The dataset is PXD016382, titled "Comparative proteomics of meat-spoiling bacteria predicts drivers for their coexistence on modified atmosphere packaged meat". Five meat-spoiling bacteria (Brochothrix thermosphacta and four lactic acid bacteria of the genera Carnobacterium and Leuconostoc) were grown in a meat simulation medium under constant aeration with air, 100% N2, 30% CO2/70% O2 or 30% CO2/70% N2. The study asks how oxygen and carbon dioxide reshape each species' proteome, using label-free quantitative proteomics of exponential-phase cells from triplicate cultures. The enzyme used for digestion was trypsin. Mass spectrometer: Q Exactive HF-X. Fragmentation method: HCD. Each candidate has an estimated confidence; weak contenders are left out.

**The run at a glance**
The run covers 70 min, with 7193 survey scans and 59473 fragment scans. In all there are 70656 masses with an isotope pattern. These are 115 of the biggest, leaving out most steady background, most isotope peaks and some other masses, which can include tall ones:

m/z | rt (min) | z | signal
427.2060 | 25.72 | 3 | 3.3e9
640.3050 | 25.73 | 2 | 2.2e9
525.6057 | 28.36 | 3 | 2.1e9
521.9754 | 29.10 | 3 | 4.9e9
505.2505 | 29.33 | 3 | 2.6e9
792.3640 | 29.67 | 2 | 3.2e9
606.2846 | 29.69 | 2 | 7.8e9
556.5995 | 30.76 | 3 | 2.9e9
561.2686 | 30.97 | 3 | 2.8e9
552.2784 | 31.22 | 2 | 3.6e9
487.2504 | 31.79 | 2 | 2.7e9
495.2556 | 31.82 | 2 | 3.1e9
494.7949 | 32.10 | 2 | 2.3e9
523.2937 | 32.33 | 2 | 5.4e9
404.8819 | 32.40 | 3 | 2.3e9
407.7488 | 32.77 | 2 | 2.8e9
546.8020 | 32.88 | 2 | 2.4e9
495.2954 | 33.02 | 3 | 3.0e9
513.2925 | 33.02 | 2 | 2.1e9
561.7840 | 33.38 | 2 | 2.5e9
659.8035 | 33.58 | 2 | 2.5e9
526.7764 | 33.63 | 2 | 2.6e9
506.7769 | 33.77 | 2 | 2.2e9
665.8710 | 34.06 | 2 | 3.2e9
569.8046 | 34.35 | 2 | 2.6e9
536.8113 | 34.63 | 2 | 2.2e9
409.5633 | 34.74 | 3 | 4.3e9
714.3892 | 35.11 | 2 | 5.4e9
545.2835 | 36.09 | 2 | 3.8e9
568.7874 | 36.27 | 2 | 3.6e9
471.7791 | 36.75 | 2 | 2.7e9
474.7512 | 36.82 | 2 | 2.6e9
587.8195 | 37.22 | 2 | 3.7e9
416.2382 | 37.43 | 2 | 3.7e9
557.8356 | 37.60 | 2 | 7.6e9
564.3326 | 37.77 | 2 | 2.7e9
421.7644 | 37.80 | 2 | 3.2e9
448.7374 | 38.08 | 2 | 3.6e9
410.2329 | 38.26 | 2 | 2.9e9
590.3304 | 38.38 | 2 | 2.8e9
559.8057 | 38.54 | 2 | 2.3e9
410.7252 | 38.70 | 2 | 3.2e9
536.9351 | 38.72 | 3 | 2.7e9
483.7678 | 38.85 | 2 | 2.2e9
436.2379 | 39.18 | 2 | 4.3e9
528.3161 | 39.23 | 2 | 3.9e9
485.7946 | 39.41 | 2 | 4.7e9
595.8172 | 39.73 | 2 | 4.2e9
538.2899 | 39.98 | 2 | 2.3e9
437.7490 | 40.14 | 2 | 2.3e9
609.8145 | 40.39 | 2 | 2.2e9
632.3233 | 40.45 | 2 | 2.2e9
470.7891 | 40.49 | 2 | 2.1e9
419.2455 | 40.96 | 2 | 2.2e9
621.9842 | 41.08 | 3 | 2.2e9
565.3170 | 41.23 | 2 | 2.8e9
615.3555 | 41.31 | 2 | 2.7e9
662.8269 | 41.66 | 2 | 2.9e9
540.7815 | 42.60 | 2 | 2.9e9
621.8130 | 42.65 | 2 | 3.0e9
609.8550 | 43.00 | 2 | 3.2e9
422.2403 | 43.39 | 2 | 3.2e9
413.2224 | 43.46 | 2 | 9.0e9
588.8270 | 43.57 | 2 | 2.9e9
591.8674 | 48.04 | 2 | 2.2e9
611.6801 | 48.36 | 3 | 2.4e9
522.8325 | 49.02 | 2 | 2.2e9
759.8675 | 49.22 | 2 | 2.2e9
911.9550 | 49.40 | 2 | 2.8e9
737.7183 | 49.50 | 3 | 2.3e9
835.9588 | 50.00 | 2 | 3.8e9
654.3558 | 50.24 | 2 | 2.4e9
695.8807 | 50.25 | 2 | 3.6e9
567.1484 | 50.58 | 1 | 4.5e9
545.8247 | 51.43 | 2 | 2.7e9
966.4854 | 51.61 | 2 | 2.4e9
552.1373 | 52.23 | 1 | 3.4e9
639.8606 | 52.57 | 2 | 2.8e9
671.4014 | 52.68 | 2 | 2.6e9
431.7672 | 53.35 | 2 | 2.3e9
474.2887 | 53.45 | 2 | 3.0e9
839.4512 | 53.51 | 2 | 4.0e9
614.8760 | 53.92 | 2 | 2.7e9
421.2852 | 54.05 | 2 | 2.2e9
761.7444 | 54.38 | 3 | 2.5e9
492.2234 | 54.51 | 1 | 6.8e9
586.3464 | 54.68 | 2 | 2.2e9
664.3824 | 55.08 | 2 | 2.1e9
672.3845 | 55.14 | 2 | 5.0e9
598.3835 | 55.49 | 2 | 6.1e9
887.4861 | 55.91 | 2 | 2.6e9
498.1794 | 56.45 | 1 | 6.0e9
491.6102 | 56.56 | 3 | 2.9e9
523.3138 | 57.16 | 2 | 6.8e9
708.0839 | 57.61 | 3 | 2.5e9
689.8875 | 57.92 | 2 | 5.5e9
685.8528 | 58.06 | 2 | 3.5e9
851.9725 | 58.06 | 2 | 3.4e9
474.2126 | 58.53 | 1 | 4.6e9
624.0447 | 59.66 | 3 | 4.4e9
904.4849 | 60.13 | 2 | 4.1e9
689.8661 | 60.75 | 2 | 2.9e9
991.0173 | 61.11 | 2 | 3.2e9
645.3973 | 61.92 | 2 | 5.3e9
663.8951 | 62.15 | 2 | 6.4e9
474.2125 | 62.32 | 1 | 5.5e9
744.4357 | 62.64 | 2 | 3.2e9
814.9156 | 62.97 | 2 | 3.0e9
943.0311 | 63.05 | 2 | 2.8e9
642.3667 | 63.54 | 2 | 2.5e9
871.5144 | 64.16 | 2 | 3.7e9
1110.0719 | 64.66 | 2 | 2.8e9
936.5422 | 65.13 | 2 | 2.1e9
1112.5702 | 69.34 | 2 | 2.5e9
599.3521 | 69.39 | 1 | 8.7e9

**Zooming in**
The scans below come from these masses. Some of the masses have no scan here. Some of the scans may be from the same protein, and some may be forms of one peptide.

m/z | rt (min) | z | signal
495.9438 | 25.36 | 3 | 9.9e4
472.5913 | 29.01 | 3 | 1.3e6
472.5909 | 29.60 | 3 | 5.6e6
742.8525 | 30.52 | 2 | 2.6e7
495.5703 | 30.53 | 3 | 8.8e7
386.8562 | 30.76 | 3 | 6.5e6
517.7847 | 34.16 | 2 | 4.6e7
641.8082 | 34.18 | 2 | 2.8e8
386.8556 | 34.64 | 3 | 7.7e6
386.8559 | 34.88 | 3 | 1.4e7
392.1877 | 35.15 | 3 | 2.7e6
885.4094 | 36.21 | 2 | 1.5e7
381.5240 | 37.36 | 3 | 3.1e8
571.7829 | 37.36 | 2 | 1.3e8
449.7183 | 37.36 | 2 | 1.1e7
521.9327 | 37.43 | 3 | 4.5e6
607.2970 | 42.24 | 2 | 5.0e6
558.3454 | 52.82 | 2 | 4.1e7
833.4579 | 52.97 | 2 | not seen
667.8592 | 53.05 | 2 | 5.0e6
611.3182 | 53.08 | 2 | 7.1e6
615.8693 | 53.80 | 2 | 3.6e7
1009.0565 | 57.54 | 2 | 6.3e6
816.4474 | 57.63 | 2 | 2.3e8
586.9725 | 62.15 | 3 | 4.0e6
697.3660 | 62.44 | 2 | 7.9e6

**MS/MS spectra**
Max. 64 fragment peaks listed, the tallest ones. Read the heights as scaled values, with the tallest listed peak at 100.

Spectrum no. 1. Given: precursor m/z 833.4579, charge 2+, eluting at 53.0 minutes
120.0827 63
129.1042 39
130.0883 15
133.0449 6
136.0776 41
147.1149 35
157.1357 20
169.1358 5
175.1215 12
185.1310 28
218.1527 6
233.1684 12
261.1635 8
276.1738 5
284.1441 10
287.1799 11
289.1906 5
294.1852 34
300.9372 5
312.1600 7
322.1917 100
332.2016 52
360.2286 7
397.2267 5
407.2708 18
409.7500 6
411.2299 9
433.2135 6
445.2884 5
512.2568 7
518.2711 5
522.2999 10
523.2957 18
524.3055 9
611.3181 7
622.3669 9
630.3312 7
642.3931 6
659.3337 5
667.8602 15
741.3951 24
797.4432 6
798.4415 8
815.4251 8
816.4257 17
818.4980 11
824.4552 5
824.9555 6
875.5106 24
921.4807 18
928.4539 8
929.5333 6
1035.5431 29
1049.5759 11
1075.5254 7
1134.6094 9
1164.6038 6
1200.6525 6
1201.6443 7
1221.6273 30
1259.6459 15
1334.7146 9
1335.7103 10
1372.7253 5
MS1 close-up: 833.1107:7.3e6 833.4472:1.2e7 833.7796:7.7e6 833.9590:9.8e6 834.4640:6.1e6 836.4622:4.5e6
Peptide call: ALFLGDKGENVDLFK
ID confidence: near certain
Explained peaks: [(120.0827, "imm. F"), (129.1042, "y1-H2O"), (130.0883, "y1-NH3"), (147.1149, "y1"), (157.1357, "a2"), (185.1310, "b2"), (233.1684, "int. LF-CO"), (261.1635, "int. LF"), (276.1738, "y2-H2O"), (294.1852, "y2"), (332.2016, "b3"), (407.2708, "y3"), (433.2135, "int. FLGD"), (445.2884, "b4"), (522.2999, "y4"), (611.3181, "y11^2+"), (630.3312, "b12^2+"), (667.8602, "y12^2+"), (741.3951, "y13^2+"), (824.4552, "precursor-H2O^2+"), (824.9555, "precursor-H2O^2+ 13C"), (921.4807, "y8"), (1049.5759, "y9"), (1164.6038, "y10"), (1221.6273, "y11"), (1259.6459, "b12"), (1334.7146, "y12"), (1335.7103, "y12 13C"), (1372.7253, "b13")]
Another precursor seems to contribute: EFKPDVVIGTGGYVC[Carbamidomethyl]GPVVYAAAK [z=3] - y2 218.1527, y3 289.1906, y4 360.2286, y5 523.2957, y6 622.3669, y9 875.5106, y10 1035.5431, y11 1134.6094

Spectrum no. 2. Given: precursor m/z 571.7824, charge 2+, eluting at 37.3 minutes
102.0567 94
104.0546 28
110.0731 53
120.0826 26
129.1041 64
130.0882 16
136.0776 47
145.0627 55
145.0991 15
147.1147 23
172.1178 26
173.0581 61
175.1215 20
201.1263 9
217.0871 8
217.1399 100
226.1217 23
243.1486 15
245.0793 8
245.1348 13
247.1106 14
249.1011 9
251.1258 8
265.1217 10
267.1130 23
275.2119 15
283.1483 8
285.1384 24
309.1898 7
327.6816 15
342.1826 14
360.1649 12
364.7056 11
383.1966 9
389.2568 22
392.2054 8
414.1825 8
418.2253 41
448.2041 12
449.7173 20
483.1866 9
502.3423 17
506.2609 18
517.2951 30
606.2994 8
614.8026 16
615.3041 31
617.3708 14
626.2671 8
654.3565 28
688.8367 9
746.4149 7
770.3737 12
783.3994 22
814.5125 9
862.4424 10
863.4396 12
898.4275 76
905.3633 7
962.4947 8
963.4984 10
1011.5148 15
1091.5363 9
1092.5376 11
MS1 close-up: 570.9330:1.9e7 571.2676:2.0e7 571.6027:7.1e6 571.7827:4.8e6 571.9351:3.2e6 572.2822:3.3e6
Peptide call: MIDEHVGWR
ID confidence: near certain
Explained peaks: [(102.0567, "imm. E"), (104.0546, "imm. M"), (110.0731, "imm. H"), (175.1215, "y1"), (217.1399, "a2"), (245.1348, "b2"), (327.6816, "y5^2+"), (360.1649, "b3"), (383.1966, "y6-H2O^2+"), (392.2054, "y6^2+"), (418.2253, "y3"), (449.7173, "y7^2+"), (506.2609, "y8^2+"), (517.2951, "y4"), (626.2671, "b5"), (654.3565, "y5"), (783.3994, "y6"), (898.4275, "y7"), (1011.5148, "y8")]

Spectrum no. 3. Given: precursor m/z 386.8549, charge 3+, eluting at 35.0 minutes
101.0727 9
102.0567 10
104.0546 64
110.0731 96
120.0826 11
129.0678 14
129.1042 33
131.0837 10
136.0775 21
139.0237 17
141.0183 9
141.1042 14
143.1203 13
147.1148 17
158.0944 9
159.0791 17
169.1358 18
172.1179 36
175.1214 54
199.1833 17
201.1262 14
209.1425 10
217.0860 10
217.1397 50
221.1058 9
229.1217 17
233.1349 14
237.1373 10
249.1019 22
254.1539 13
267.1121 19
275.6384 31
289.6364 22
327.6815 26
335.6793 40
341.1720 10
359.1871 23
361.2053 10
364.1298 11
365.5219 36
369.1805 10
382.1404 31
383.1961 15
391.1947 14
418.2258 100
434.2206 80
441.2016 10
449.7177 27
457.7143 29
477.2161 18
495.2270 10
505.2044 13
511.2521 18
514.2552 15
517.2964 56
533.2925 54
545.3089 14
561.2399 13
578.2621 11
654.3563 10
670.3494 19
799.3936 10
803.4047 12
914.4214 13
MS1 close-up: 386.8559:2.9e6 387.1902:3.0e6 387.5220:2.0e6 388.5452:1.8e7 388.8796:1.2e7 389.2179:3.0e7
Compared with scan 2, the neutral mass is about 15.99 Da heavier. Recurring here: scan 2's y1, y3, y4, y5, y5^2+ and y7^2+.
Peptide call: M[Oxidation]IDEHVGWR
ID confidence: very likely
Also possible: MIDEH[Oxidation]VGWR [long shot]
Explained peaks (best match): [(102.0567, "imm. E"), (104.0546, "imm. M"), (110.0731, "imm. H"), (158.0944, "y1-NH3"), (175.1214, "y1"), (233.1349, "a2"), (327.6815, "y5^2+"), (361.2053, "y2"), (364.1298, "int. DEH-H2O"), (365.5219, "precursor-CH4SO^3+"), (382.1404, "int. DEH"), (383.1961, "y6-H2O^2+"), (418.2258, "y3"), (441.2016, "y7-NH3^2+"), (449.7177, "y7^2+"), (495.2270, "int. IDEH"), (505.2044, "b4"), (517.2964, "y4"), (578.2621, "b5-CH4SO"), (654.3563, "y5")]

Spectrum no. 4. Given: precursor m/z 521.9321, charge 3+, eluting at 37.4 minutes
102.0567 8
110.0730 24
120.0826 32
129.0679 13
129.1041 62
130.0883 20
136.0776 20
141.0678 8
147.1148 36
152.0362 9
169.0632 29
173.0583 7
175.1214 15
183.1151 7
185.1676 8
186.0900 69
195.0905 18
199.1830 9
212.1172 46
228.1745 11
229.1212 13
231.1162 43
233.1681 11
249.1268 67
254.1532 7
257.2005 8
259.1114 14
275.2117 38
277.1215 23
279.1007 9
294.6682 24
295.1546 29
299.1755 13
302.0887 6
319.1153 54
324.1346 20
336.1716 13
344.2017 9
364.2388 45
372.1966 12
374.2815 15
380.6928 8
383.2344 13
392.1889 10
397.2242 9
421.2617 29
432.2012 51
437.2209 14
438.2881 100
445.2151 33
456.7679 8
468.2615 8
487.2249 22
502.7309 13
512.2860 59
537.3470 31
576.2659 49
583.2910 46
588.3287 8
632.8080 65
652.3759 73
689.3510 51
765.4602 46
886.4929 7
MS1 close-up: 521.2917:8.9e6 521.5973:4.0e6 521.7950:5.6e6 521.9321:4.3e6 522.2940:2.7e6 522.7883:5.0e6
Peptide call: GQILFDEGDQRER at M+1
ID confidence: near certain
Explained peaks: [(102.0567, "imm. E"), (120.0826, "imm. F"), (169.0632, "b2-NH3"), (175.1214, "y1"), (186.0900, "b2"), (294.6682, "y4^2+"), (299.1755, "b3"), (380.6928, "y6^2+"), (445.2151, "y7^2+"), (502.7309, "y8^2+"), (576.2659, "y9^2+"), (588.3287, "y4"), (632.8080, "y10^2+"), (689.3510, "y11^2+")]

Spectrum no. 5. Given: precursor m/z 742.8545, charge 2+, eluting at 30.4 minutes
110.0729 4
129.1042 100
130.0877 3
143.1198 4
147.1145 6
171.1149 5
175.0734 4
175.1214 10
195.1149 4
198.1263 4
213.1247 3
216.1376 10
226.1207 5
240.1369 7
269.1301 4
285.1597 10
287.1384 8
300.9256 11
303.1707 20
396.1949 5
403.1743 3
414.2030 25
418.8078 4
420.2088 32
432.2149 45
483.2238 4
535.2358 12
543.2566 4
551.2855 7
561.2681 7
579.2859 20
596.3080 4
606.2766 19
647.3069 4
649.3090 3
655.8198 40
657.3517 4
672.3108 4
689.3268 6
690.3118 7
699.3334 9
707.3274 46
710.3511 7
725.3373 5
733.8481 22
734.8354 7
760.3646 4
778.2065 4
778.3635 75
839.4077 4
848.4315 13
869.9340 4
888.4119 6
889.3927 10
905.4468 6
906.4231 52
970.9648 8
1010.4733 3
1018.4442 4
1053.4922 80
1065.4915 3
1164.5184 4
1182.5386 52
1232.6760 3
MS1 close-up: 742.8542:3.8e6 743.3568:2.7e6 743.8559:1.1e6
Peptide call: SSKEFQATADNMR
ID confidence: near certain
Explained peaks: [(175.0734, "b2"), (175.1214, "y1"), (198.1263, "int. SK-H2O"), (216.1376, "int. SK"), (285.1597, "b3-H2O"), (303.1707, "b3"), (414.2030, "b4-H2O"), (420.2088, "y3"), (432.2149, "b4"), (535.2358, "y4"), (551.2855, "a5"), (579.2859, "b5"), (606.2766, "y5"), (647.3069, "y11-NH3^2+"), (655.8198, "y11^2+"), (690.3118, "b6-NH3"), (699.3334, "y12^2+"), (707.3274, "y6"), (733.8481, "precursor-H2O^2+"), (778.3635, "y7"), (888.4119, "y8-H2O"), (889.3927, "y8-NH3"), (906.4231, "y8"), (1053.4922, "y9"), (1065.4915, "b10"), (1164.5184, "y10-H2O"), (1182.5386, "y10")]

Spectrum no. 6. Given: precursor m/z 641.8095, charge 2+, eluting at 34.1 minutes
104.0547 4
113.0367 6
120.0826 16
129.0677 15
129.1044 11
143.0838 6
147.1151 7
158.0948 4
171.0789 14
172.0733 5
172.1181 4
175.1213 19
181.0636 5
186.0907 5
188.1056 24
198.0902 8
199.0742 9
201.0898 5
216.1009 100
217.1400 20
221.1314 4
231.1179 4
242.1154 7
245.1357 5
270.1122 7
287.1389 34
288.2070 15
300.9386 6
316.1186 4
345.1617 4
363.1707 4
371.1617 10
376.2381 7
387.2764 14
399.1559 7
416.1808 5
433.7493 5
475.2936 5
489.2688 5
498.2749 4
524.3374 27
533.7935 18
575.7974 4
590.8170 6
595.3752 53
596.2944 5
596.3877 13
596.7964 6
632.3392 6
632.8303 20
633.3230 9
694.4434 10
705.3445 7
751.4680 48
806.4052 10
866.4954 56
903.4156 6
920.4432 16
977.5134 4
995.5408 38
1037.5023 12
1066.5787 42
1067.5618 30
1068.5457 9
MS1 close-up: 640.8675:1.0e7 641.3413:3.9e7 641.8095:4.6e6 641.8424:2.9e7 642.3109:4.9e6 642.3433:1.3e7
Peptide call: NTFNTDDTNLK
ID confidence: near certain
Explained peaks: [(120.0826, "imm. F"), (129.1044, "y1-H2O"), (147.1151, "y1"), (188.1056, "a2"), (198.0902, "b2-H2O"), (199.0742, "b2-NH3"), (216.1009, "b2"), (345.1617, "b3-H2O"), (363.1707, "b3"), (475.2936, "y4"), (705.3445, "y6"), (806.4052, "y7"), (903.4156, "y8-NH3"), (920.4432, "y8")]
Another precursor seems to contribute: TNAEDGVAHVIR [z=2] - y1 175.1213, b3 287.1389, y2 288.2070, y3 387.2764, b4 416.1808, y4 524.3374, y5 595.3752, y6 694.4434, y7 751.4680, y8 866.4954, y9 995.5408, y10 1066.5787

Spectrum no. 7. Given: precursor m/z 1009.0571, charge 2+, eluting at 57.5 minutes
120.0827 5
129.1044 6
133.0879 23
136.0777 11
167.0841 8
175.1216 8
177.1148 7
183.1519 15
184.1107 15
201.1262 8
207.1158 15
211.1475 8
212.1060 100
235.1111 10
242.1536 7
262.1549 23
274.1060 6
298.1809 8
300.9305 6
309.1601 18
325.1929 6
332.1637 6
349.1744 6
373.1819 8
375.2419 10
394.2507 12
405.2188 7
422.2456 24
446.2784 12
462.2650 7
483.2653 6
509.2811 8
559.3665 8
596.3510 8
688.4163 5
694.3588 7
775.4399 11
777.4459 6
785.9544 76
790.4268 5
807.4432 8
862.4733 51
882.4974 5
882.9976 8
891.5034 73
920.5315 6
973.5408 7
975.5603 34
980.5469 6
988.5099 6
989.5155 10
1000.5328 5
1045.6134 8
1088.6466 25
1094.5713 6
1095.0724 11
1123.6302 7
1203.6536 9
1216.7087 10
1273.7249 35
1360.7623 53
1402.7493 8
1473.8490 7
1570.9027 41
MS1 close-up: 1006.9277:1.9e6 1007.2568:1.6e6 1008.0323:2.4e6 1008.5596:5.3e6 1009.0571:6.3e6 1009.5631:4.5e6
Peptide call: not identified

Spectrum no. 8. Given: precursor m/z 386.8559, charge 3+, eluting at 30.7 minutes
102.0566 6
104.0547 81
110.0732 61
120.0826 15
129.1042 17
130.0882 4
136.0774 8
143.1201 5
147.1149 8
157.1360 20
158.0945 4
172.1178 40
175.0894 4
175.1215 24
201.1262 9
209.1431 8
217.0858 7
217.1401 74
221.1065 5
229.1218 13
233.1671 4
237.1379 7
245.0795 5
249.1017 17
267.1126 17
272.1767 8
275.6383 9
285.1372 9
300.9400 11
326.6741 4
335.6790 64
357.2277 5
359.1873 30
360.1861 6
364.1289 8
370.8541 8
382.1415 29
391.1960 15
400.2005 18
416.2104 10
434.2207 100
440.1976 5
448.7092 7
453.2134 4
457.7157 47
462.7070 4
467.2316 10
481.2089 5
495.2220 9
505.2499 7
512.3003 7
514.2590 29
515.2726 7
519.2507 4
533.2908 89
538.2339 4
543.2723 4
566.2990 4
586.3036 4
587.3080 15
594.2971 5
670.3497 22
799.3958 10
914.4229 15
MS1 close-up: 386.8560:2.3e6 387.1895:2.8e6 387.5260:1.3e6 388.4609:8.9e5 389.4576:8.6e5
Compared with scan 2, this peptide measures about 16.00 Da heavier. Recurring here: that scan's y1. Moved by the same mass, divided by the ion's charge: scan 2's y3 to 434.2207, y4 to 533.2908, y5 to 670.3497, y5^2+ to 335.6790, y6 to 799.3958.
Peptide call: MIDEHVGW[Oxidation]R
ID confidence: likely
Explained peaks: [(102.0566, "imm. E"), (104.0547, "imm. M"), (110.0732, "imm. H"), (158.0945, "y1-NH3"), (175.1215, "y1"), (201.1262, "int. ID-CO"), (209.1431, "int. HV-CO"), (217.0858, "int. DE-CO"), (217.1401, "a2"), (229.1218, "int. ID"), (237.1379, "int. HV"), (245.0795, "int. DE"), (249.1017, "int. EH-H2O"), (267.1126, "int. EH"), (335.6790, "y5^2+"), (359.1873, "y2-H2O"), (364.1289, "int. DEH-H2O"), (382.1415, "int. DEH"), (391.1960, "y6-H2O^2+"), (400.2005, "y6^2+"), (416.2104, "y3-H2O"), (434.2207, "y3"), (448.7092, "y7-H2O^2+"), (457.7157, "y7^2+"), (481.2089, "int. DEHV"), (505.2499, "y8-H2O^2+"), (514.2590, "y8^2+"), (533.2908, "y4"), (670.3497, "y5"), (799.3958, "y6"), (914.4229, "y7")]

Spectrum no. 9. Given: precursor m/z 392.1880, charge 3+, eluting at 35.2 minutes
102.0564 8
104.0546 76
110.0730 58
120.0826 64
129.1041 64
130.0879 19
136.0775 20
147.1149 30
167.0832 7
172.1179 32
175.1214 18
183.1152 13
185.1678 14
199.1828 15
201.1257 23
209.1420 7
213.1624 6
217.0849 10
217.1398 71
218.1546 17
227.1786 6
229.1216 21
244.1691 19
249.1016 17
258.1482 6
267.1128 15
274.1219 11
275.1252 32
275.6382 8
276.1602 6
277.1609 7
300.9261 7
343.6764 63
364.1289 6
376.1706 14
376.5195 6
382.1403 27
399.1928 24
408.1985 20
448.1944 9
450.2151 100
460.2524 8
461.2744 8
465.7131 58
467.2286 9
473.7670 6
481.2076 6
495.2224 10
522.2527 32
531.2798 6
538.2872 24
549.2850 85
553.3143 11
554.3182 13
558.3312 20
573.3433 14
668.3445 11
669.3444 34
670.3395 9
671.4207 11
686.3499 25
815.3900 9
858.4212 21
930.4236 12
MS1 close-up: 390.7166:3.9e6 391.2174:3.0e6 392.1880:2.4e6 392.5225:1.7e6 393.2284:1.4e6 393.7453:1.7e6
Against scan 2, the neutral mass is about 31.99 Da heavier. Recurring here: scan 2's y1. Moved by the same mass, divided by the ion's charge: scan 2's y3 to 450.2151, y4 to 549.2850, y5 to 686.3499, y5^2+ to 343.6764, y6 to 815.3900.
Peptide call: MIDEHVGW[Dioxidation]R
ID confidence: very likely
Explained peaks: [(102.0564, "imm. E"), (104.0546, "imm. M"), (110.0730, "imm. H"), (175.1214, "y1"), (201.1257, "int. ID-CO"), (217.1398, "a2"), (229.1216, "int. ID"), (249.1016, "int. EH-H2O"), (267.1128, "int. EH"), (343.6764, "y5^2+"), (364.1289, "int. DEH-H2O"), (376.1706, "y2-NH3"), (382.1403, "int. DEH"), (399.1928, "y6-H2O^2+"), (408.1985, "y6^2+"), (450.2151, "y3"), (465.7131, "y7^2+"), (481.2076, "int. DEHV"), (495.2224, "int. IDEH"), (522.2527, "y8^2+"), (549.2850, "y4"), (686.3499, "y5"), (815.3900, "y6"), (930.4236, "y7")]

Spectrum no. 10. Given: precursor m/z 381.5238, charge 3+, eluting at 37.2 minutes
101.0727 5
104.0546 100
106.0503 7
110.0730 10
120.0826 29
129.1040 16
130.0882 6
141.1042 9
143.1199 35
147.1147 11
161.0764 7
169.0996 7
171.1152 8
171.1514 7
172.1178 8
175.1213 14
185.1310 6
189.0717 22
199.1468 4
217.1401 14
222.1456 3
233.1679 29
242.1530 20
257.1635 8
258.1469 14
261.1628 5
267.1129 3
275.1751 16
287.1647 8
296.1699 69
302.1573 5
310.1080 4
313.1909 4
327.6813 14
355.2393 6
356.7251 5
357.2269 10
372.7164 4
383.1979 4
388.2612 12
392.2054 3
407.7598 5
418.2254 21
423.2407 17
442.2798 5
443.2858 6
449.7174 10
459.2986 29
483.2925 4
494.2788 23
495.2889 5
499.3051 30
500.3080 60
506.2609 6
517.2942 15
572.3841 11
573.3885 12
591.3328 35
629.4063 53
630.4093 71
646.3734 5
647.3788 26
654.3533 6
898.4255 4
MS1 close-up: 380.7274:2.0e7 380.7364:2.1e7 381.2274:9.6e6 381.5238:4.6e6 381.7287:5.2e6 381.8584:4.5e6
Same neutral mass as scan 2, in a different charge state and at about the same time. Shared peaks include scan 2's y3, y4, y5, y5^2+, y6^2+, y7, y7^2+ and y8^2+.
Peptide call: MIDEHVGWR
ID confidence: near certain
Explained peaks: [(104.0546, "imm. M"), (110.0730, "imm. H"), (175.1213, "y1"), (217.1401, "a2"), (327.6813, "y5^2+"), (383.1979, "y6-H2O^2+"), (392.2054, "y6^2+"), (418.2254, "y3"), (449.7174, "y7^2+"), (506.2609, "y8^2+"), (517.2942, "y4"), (654.3533, "y5"), (898.4255, "y7")]
Another precursor seems to contribute: MGIALQK [z=2] - y1 147.1147, b2 189.0717, y2 275.1751, b3 302.1573, y3 388.2612, y4 459.2986, y5 572.3841, y6 629.4063

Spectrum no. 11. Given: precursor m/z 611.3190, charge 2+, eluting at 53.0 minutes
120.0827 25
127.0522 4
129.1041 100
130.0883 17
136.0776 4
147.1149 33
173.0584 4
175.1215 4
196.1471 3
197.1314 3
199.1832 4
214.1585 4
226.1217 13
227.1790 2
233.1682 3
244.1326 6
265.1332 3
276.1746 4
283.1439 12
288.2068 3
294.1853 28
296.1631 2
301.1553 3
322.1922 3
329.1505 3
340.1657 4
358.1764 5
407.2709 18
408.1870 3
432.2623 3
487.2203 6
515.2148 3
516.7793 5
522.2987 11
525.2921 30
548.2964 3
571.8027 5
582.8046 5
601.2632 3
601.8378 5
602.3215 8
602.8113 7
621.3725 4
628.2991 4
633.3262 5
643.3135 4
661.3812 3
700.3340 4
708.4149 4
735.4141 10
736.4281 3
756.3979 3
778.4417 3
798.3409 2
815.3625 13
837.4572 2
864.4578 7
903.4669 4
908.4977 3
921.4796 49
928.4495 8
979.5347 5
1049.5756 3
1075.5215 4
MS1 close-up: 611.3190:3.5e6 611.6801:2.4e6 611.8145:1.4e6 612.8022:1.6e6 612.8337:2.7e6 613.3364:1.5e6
Relative to scan 1, the neutral mass is about 444.28 Da lighter. Recurring here: that scan's y1, y2, y3, y4, y8 and y9. Shifted by that mass, divided by the ion's charge: that scan's b12 to 815.3625 (b8 here), b12^2+ to 408.1870 (b8^2+ here), b13 to 928.4495 (b9 here).
Peptide call: GDKGENVDLFK
ID confidence: near certain
Explained peaks: [(120.0827, "imm. F"), (129.1041, "y1-H2O"), (130.0883, "y1-NH3"), (147.1149, "y1"), (173.0584, "b2"), (244.1326, "int. DK"), (276.1746, "y2-H2O"), (283.1439, "b3-H2O"), (294.1853, "y2"), (301.1553, "b3"), (329.1505, "int. NVD"), (340.1657, "b4-H2O"), (358.1764, "b4"), (407.2709, "y3"), (408.1870, "b8^2+"), (487.2203, "b5"), (516.7793, "y9-NH3^2+"), (522.2987, "y4"), (525.2921, "y9^2+"), (582.8046, "y10^2+"), (601.2632, "b6"), (621.3725, "y5"), (700.3340, "b7"), (735.4141, "y6"), (798.3409, "b8-NH3"), (815.3625, "b8"), (864.4578, "y7"), (903.4669, "y8-H2O"), (921.4796, "y8"), (928.4495, "b9"), (1049.5756, "y9"), (1075.5215, "b10")]

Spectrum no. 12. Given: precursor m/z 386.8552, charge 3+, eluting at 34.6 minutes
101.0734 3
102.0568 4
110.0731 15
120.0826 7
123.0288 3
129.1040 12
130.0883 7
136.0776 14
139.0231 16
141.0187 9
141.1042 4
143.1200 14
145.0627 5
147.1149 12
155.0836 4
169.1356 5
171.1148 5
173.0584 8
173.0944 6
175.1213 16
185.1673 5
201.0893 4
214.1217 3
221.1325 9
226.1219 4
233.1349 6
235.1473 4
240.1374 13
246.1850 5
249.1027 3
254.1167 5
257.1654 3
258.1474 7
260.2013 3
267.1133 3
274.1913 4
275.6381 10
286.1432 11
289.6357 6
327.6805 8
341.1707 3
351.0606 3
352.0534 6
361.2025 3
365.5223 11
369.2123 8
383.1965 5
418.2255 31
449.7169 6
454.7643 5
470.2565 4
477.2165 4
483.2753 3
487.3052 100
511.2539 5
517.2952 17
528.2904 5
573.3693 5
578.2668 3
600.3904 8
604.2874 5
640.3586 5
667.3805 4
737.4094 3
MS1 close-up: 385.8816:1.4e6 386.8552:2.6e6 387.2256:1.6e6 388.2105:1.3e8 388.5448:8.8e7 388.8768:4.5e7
The same precursor as scan 3 and at about the same time. Recurring here: scan 3's y1, y2, y3, y4, y5^2+ and y7^2+.
Peptide call: M[Oxidation]IDEHVGWR
ID confidence: near certain
Explained peaks: [(102.0568, "imm. E"), (110.0731, "imm. H"), (175.1213, "y1"), (233.1349, "a2"), (327.6805, "y5^2+"), (361.2025, "y2"), (365.5223, "precursor-CH4SO^3+"), (383.1965, "y6-H2O^2+"), (418.2255, "y3"), (449.7169, "y7^2+"), (517.2952, "y4"), (578.2668, "b5-CH4SO")]

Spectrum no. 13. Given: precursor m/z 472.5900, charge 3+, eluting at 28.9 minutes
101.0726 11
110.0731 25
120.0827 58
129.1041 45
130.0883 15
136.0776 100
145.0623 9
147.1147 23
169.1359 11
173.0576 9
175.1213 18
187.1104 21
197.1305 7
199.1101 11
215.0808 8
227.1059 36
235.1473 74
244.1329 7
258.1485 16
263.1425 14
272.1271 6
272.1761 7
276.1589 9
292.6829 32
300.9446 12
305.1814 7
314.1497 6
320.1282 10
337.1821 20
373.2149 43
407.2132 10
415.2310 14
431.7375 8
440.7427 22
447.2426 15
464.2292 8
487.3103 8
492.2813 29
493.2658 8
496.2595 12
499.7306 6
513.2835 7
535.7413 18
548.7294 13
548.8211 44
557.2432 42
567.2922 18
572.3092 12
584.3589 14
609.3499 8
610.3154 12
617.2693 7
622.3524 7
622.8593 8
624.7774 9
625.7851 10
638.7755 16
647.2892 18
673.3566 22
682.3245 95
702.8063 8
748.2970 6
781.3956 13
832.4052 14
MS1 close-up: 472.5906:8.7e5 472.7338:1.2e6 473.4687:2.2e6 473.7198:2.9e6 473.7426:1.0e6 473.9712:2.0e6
Peptide call: N[Deamidated]GFIQRDPSKPR
ID confidence: near certain
Explained peaks: [(101.0726, "imm. Q"), (120.0827, "imm. F"), (145.0623, "a2"), (173.0576, "b2"), (175.1213, "y1"), (272.1761, "y2"), (292.6829, "y5^2+"), (320.1282, "b3"), (492.2813, "y8^2+"), (513.2835, "int. IQRD"), (548.8211, "y9^2+"), (584.3589, "y5"), (622.3524, "y10^2+"), (622.8593, "y10^2+ 13C"), (832.4052, "b7")]

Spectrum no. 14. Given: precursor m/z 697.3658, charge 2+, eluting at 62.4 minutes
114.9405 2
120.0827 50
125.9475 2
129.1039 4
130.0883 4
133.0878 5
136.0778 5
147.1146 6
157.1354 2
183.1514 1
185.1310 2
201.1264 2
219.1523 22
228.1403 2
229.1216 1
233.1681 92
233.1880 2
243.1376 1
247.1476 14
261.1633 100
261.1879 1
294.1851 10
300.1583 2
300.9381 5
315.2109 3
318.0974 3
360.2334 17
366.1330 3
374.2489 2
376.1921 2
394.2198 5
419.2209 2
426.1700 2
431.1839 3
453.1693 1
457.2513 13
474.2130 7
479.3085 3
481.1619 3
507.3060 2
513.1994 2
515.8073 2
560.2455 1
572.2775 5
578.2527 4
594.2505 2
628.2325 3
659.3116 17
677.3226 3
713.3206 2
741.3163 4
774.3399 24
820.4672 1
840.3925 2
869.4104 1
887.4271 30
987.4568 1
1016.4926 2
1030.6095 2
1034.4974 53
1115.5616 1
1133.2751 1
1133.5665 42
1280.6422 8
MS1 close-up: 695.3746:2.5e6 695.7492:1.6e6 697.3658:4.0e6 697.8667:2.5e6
Peptide call: IFVFLDSDYFK
ID confidence: near certain
Explained peaks: [(120.0827, "imm. F"), (129.1039, "y1-H2O"), (130.0883, "y1-NH3"), (136.0778, "imm. Y"), (147.1146, "y1"), (201.1264, "int. LD-CO"), (219.1523, "int. FV-CO"), (229.1216, "int. LD"), (233.1681, "a2"), (247.1476, "int. FV"), (261.1633, "b2"), (294.1851, "y2"), (318.0974, "int. DSD"), (360.2334, "b3"), (366.1330, "int. SDY"), (376.1921, "int. FLD"), (394.2198, "int. FVF"), (426.1700, "int. DYF"), (431.1839, "int. LDSD"), (457.2513, "y3"), (479.3085, "a4"), (481.1619, "int. DSDY"), (507.3060, "b4"), (572.2775, "y4"), (659.3116, "y5"), (774.3399, "y6"), (869.4104, "y7-H2O"), (887.4271, "y7"), (1016.4926, "y8-H2O"), (1034.4974, "y8"), (1115.5616, "y9-H2O"), (1133.5665, "y9"), (1280.6422, "y10")]

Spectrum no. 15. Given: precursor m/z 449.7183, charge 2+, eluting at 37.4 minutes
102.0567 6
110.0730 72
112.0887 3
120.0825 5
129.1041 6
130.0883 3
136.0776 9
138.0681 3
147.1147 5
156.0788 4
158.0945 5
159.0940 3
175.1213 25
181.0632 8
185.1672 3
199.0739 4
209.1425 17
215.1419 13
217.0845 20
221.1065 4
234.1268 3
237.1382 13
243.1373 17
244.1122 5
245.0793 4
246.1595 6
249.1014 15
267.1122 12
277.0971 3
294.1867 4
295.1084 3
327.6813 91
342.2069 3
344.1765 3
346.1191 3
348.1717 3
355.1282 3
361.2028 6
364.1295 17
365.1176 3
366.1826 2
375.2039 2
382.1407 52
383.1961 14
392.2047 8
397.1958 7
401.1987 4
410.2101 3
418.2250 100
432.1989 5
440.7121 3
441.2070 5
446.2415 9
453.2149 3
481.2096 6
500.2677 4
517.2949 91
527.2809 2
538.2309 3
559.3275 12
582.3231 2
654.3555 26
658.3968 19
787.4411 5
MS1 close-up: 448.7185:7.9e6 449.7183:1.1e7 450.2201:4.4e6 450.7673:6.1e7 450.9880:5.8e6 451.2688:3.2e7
Relative to scan 10, the neutral mass is about 244.13 Da lighter. The peaks in common include scan 10's y1, y3, y4, y5, y5^2+ and y6^2+.
Peptide call: DEHVGWR
ID confidence: near certain
Explained peaks: [(102.0567, "imm. E"), (110.0730, "imm. H"), (112.0887, "imm. R-NH3"), (158.0945, "y1-NH3"), (159.0940, "imm. W"), (175.1213, "y1"), (209.1425, "int. HV-CO"), (217.0845, "a2"), (237.1382, "int. HV"), (244.1122, "int. GW"), (245.0793, "b2"), (249.1014, "int. EH-H2O"), (267.1122, "int. EH"), (327.6813, "y5^2+"), (344.1765, "y2-NH3"), (348.1717, "int. EHV-H2O"), (361.2028, "y2"), (364.1295, "b3-H2O"), (366.1826, "int. EHV"), (382.1407, "b3"), (383.1961, "y6-H2O^2+"), (392.2047, "y6^2+"), (401.1987, "y3-NH3"), (418.2250, "y3"), (440.7121, "precursor-H2O^2+"), (441.2070, "precursor-NH3^2+"), (453.2149, "a4"), (481.2096, "b4"), (500.2677, "y4-NH3"), (517.2949, "y4"), (538.2309, "b5"), (654.3555, "y5")]

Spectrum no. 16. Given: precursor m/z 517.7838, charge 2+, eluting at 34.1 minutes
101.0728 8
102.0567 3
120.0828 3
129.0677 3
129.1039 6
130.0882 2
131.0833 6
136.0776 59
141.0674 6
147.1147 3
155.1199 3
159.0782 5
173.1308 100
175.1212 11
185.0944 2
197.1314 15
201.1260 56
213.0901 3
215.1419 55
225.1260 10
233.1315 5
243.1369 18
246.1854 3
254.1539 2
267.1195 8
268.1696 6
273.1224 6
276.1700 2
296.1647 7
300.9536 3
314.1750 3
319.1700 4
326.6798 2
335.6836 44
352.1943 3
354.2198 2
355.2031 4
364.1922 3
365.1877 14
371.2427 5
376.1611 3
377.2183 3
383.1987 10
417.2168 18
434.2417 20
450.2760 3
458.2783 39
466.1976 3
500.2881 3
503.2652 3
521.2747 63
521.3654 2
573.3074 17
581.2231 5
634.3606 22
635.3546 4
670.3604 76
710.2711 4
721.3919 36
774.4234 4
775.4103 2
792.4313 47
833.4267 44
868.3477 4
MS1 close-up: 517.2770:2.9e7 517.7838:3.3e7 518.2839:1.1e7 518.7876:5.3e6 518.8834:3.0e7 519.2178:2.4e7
Peptide call: ELASLSGTTR
ID confidence: near certain
Explained peaks: [(102.0567, "a1"), (175.1212, "y1"), (215.1419, "a2"), (225.1260, "b2-H2O"), (243.1369, "b2"), (276.1700, "y2"), (296.1647, "b3-H2O"), (314.1750, "b3"), (352.1943, "y7-H2O^2+"), (377.2183, "y3"), (383.1987, "b4-H2O"), (417.2168, "y4-NH3"), (434.2417, "y4"), (503.2652, "y5-H2O"), (521.2747, "y5"), (634.3606, "y6"), (721.3919, "y7"), (774.4234, "y8-H2O"), (775.4103, "y8-NH3"), (792.4313, "y8")]

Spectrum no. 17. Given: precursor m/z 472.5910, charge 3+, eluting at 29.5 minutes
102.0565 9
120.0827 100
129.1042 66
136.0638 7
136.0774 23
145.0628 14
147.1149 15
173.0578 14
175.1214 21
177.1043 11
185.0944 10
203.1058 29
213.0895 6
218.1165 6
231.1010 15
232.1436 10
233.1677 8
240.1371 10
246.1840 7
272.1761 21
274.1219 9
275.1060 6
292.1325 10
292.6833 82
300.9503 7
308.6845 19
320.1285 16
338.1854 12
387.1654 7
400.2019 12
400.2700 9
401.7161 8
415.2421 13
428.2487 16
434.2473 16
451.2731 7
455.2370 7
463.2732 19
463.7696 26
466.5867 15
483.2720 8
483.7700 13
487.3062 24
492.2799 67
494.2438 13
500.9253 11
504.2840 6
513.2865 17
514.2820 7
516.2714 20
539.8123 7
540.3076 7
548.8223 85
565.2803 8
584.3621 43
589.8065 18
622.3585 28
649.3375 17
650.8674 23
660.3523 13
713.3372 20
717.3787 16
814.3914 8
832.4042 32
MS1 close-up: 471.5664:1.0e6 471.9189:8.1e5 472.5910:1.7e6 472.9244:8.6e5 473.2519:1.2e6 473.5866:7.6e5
Same precursor as scan 13. Recurring here: scan 13's b7, y1, y2, y5, y5^2+, y8^2+, y9^2+ and y10^2+.
Peptide call: N[Deamidated]GFIQRDPSKPR
ID confidence: near certain
Explained peaks: [(120.0827, "imm. F"), (145.0628, "a2"), (173.0578, "b2"), (175.1214, "y1"), (185.0944, "int. PS"), (213.0895, "int. DP"), (272.1761, "y2"), (292.1325, "a3"), (292.6833, "y5^2+"), (320.1285, "b3"), (400.2019, "int. QRD"), (400.2700, "y3"), (415.2421, "y10^3+"), (428.2487, "y7^2+"), (434.2473, "y11^3+"), (466.5867, "precursor-H2O^3+"), (483.2720, "y8-H2O^2+"), (483.7700, "y8-NH3^2+"), (487.3062, "y4"), (492.2799, "y8^2+"), (513.2865, "int. IQRD"), (539.8123, "y9-H2O^2+"), (540.3076, "y9-NH3^2+"), (548.8223, "y9^2+"), (584.3621, "y5"), (622.3585, "y10^2+"), (650.8674, "y11^2+"), (717.3787, "b6"), (814.3914, "b7-H2O"), (832.4042, "b7")]

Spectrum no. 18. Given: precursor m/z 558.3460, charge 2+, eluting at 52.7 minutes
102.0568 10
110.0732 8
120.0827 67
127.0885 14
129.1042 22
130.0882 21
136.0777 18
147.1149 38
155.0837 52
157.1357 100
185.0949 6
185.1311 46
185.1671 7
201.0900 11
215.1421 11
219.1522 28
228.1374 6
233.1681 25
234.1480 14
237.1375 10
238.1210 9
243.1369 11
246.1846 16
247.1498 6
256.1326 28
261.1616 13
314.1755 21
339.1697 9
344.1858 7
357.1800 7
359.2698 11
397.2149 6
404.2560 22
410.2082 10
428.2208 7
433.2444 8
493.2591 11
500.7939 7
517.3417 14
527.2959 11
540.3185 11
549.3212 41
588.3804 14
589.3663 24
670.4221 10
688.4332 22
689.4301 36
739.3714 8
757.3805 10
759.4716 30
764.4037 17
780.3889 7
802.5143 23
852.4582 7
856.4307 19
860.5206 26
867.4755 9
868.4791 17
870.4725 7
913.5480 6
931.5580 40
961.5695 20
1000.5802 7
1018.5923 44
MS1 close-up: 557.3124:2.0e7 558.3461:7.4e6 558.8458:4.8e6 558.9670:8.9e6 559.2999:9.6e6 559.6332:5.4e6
Peptide call: AIELTALGLSK
ID confidence: near certain
Explained peaks: [(102.0568, "imm. E"), (129.1042, "y1-H2O"), (130.0882, "y1-NH3"), (147.1149, "y1"), (157.1357, "a2"), (185.1311, "b2"), (234.1480, "y2"), (314.1755, "b3"), (344.1858, "int. ELT"), (404.2560, "y4"), (517.3417, "y5"), (588.3804, "y6"), (689.4301, "y7"), (802.5143, "y8"), (913.5480, "y9-H2O"), (931.5580, "y9")]

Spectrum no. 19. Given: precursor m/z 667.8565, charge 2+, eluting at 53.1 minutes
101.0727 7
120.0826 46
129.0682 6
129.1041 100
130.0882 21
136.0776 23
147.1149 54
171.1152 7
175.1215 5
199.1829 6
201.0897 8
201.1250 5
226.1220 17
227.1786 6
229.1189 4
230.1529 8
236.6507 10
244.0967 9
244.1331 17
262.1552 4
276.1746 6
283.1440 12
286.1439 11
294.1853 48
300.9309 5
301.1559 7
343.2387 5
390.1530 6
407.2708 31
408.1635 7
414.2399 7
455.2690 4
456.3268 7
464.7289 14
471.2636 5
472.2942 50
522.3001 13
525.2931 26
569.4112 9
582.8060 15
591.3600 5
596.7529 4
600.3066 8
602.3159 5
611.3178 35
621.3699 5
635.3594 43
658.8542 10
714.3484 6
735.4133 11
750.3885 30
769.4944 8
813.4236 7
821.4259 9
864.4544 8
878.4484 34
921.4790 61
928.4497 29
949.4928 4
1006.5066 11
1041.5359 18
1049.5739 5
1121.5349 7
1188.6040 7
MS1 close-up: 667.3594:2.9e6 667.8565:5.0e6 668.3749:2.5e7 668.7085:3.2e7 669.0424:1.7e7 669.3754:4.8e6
Compared with scan 11, this peptide measures about 113.08 Da heavier. The two peak together, so the shorter may have broken off the longer in the ion source. The peaks in common include that scan's y4, y5, y6, y7, y8, y9, y9^2+ and y10^2+. Shifted by that mass: scan 11's b3 to 414.2399 (b4 here), b4 to 471.2636 (b5 here), b5 to 600.3066 (b6 here), b6 to 714.3484 (b7 here), b7 to 813.4236 (b8 here).
Peptide call: LGDKGENVDLFK
ID confidence: near certain
Explained peaks: [(120.0826, "imm. F"), (129.1041, "y1-H2O"), (130.0882, "y1-NH3"), (147.1149, "y1"), (171.1152, "b2"), (244.0967, "int. EN"), (244.1331, "int. DK"), (276.1746, "y2-H2O"), (286.1439, "b3"), (294.1853, "y2"), (301.1559, "int. GDK"), (407.2708, "y3"), (414.2399, "b4"), (464.7289, "b9^2+"), (471.2636, "b5"), (522.3001, "y4"), (525.2931, "y9^2+"), (582.8060, "y10^2+"), (600.3066, "b6"), (602.3159, "y11-H2O^2+"), (611.3178, "y11^2+"), (621.3699, "y5"), (658.8542, "precursor-H2O^2+"), (714.3484, "b7"), (735.4133, "y6"), (813.4236, "b8"), (864.4544, "y7"), (921.4790, "y8"), (928.4497, "b9"), (1041.5359, "b10"), (1049.5739, "y9"), (1188.6040, "b11")]

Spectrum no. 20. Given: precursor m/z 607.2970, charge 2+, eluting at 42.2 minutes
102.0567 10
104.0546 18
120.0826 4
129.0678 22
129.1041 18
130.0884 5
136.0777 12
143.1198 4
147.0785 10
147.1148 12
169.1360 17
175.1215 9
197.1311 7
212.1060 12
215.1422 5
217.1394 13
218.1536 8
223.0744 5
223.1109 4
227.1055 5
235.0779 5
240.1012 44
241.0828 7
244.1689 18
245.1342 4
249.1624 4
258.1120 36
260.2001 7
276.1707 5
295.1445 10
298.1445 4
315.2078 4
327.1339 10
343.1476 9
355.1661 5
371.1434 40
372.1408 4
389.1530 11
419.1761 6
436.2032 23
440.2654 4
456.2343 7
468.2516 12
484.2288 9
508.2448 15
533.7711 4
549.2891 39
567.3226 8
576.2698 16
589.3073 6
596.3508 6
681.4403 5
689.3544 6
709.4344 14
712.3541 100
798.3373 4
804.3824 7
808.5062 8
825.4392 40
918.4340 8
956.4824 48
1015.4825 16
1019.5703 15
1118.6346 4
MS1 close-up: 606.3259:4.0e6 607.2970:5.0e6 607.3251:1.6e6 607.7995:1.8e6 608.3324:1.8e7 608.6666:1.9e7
Peptide call: EQMIYIC[Carbamidomethyl]TR
ID confidence: near certain
Explained peaks: [(102.0567, "a1"), (104.0546, "imm. M"), (136.0777, "imm. Y"), (175.1215, "y1"), (217.1394, "int. MI-CO"), (240.1012, "b2-H2O"), (241.0828, "b2-NH3"), (245.1342, "int. MI"), (258.1120, "b2"), (276.1707, "y2"), (371.1434, "b3-H2O"), (389.1530, "b3"), (419.1761, "y3-NH3"), (436.2032, "y3"), (484.2288, "b4-H2O"), (533.7711, "y8-H2O^2+"), (549.2891, "y4"), (712.3541, "y5"), (825.4392, "y6"), (956.4824, "y7")]

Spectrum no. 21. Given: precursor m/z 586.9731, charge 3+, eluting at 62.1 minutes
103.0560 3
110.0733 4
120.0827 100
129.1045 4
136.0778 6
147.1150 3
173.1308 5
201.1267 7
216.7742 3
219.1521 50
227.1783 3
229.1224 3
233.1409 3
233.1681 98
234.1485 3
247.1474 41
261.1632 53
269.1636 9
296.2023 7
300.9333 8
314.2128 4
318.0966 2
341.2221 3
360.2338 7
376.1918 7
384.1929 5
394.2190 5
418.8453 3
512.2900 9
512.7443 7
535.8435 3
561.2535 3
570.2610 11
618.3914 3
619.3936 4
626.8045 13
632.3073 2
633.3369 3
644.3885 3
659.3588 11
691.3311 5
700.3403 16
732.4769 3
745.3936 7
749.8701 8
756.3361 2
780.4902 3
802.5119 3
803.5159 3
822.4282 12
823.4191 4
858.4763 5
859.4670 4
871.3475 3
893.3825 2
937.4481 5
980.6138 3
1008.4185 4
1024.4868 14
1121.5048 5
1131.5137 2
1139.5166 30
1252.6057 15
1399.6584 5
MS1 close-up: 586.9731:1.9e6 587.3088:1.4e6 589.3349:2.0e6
Relative to scan 14, the neutral mass is about 365.18 Da heavier. The peaks in common include that scan's b2 and b3. Shifted by that mass: scan 14's y1 to 512.2900 (y4 here), y2 to 659.3588 (y5 here), y3 to 822.4282 (y6 here), y4 to 937.4481 (y7 here), y5 to 1024.4868 (y8 here).
Peptide call: IFVFLDSDYFKDHL
ID confidence: near certain
Explained peaks: [(110.0733, "imm. H"), (120.0827, "imm. F"), (136.0778, "imm. Y"), (201.1267, "int. LD-CO"), (219.1521, "int. FV-CO"), (229.1224, "int. LD"), (233.1681, "a2"), (247.1474, "int. FV"), (261.1632, "b2"), (269.1636, "y2"), (318.0966, "int. DSD"), (360.2338, "b3"), (376.1918, "int. FLD"), (384.1929, "y3"), (394.2190, "int. FVF"), (512.2900, "y4"), (512.7443, "y8^2+"), (561.2535, "y9-H2O^2+"), (570.2610, "y9^2+"), (626.8045, "y10^2+"), (659.3588, "y5"), (691.3311, "y11-H2O^2+"), (700.3403, "y11^2+"), (749.8701, "y12^2+"), (822.4282, "y6"), (937.4481, "y7"), (1024.4868, "y8"), (1121.5048, "y9-H2O"), (1139.5166, "y9"), (1252.6057, "y10"), (1399.6584, "y11")]

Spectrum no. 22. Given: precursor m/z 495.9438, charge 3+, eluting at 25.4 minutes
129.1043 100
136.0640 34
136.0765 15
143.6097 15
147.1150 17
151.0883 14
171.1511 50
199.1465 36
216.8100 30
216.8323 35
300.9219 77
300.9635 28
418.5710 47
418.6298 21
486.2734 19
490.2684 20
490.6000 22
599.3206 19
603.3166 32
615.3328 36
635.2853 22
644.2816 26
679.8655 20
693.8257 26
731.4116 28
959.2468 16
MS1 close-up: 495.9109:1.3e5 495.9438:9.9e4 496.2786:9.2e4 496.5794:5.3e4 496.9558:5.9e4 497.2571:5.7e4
Peptide call: no confident match

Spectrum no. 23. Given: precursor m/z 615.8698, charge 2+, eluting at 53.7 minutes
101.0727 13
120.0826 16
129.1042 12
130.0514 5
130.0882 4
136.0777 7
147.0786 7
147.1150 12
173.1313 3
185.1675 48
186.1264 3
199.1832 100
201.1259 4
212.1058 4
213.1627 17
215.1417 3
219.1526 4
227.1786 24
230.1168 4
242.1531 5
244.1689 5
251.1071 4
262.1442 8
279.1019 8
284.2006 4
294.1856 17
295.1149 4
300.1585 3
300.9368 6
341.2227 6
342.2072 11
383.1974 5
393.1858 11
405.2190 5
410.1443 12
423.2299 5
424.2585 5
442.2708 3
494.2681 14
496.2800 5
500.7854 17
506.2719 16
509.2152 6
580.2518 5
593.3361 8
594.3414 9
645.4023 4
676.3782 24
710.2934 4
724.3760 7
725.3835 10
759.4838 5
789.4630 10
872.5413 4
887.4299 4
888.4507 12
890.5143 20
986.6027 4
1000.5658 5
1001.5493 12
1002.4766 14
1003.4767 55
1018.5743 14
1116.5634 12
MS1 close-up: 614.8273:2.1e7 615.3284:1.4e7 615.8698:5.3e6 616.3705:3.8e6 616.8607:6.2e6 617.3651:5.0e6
Peptide call: VIQTIGILMDK
ID confidence: near certain
Explained peaks: [(101.0727, "imm. Q"), (129.1042, "y1-H2O"), (130.0882, "y1-NH3"), (147.1150, "y1"), (185.1675, "a2"), (213.1627, "b2"), (262.1442, "y2"), (284.2006, "int. IGI"), (341.2227, "b3"), (393.1858, "y3"), (424.2585, "b4-H2O"), (442.2708, "b4"), (500.7854, "y9-H2O^2+"), (506.2719, "y4"), (676.3782, "y6"), (789.4630, "y7"), (890.5143, "y8"), (1000.5658, "y9-H2O"), (1001.5493, "y9-NH3"), (1018.5743, "y9")]

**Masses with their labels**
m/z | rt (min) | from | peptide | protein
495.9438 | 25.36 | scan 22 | unassigned | -
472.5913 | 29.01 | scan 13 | N[Deamidated]GFIQRDPSKPR | lexA
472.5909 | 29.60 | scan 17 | N[Deamidated]GFIQRDPSKPR | lexA
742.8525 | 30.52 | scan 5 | SSKEFQATADNMR | tdc
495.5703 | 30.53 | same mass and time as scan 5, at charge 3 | SSKEFQATADNMR | tdc
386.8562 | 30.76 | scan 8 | MIDEHVGW[Oxidation]R (uncertain) | tdc, if the peptide is right
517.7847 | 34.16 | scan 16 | ELASLSGTTR | Crp/Fnr family transcriptional regulator (A0A2R7ZZQ5)
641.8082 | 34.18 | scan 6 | NTFNTDDTNLK | tdc
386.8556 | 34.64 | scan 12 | M[Oxidation]IDEHVGWR | tdc
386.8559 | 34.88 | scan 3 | M[Oxidation]IDEHVGWR (site uncertain) | tdc
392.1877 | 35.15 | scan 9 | MIDEHVGW[Dioxidation]R | tdc
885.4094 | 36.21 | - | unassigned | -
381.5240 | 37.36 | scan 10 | MIDEHVGWR | tdc
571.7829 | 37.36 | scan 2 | MIDEHVGWR | tdc
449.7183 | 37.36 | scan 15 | DEHVGWR | tdc
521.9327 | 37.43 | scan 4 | GQILFDEGDQRER at M+1 | Crp/Fnr family transcriptional regulator (A0A2R7ZZQ5)
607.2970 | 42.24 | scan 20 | EQMIYIC[Carbamidomethyl]TR | Crp/Fnr family transcriptional regulator (A0A2R7ZZQ5)
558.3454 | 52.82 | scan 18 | AIELTALGLSK | lexA
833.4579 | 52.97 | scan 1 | ALFLGDKGENVDLFK | tdc
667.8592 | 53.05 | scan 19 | LGDKGENVDLFK | tdc
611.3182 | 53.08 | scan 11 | GDKGENVDLFK | tdc
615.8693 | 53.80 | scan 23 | VIQTIGILMDK | Crp/Fnr family transcriptional regulator (A0A2R7ZZQ5)
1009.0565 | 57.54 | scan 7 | unassigned | -
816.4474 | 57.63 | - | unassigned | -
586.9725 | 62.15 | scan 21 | IFVFLDSDYFKDHL | Crp/Fnr family transcriptional regulator (A0A2R7ZZQ5)
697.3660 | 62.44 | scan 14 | IFVFLDSDYFK | Crp/Fnr family transcriptional regulator (A0A2R7ZZQ5)

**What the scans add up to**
- Scans 1, 2, 3, 5, 6, 9, 10, 11, 12, 15 and 19: 7 peptides of Tyrosine decarboxylase (tdc, A0AAW8R8H0). These scans cover residues 3-28, 34-42 and 59-71 of its 620 residues. Scan 8 may belong here too.
- Scans 4, 14, 16, 20, 21 and 23: 6 peptides of Crp/Fnr family transcriptional regulator (CKN69_08520, A0A2R7ZZQ5). These scans cover residues 43-55, 127-135, 159-169, 189-198 and 220-233 of its 233 residues.
- Scans 13, 17 and 18: 2 peptides of LexA repressor (lexA, A0A2R8A0E7). These scans cover residues 54-76 of its 207 residues.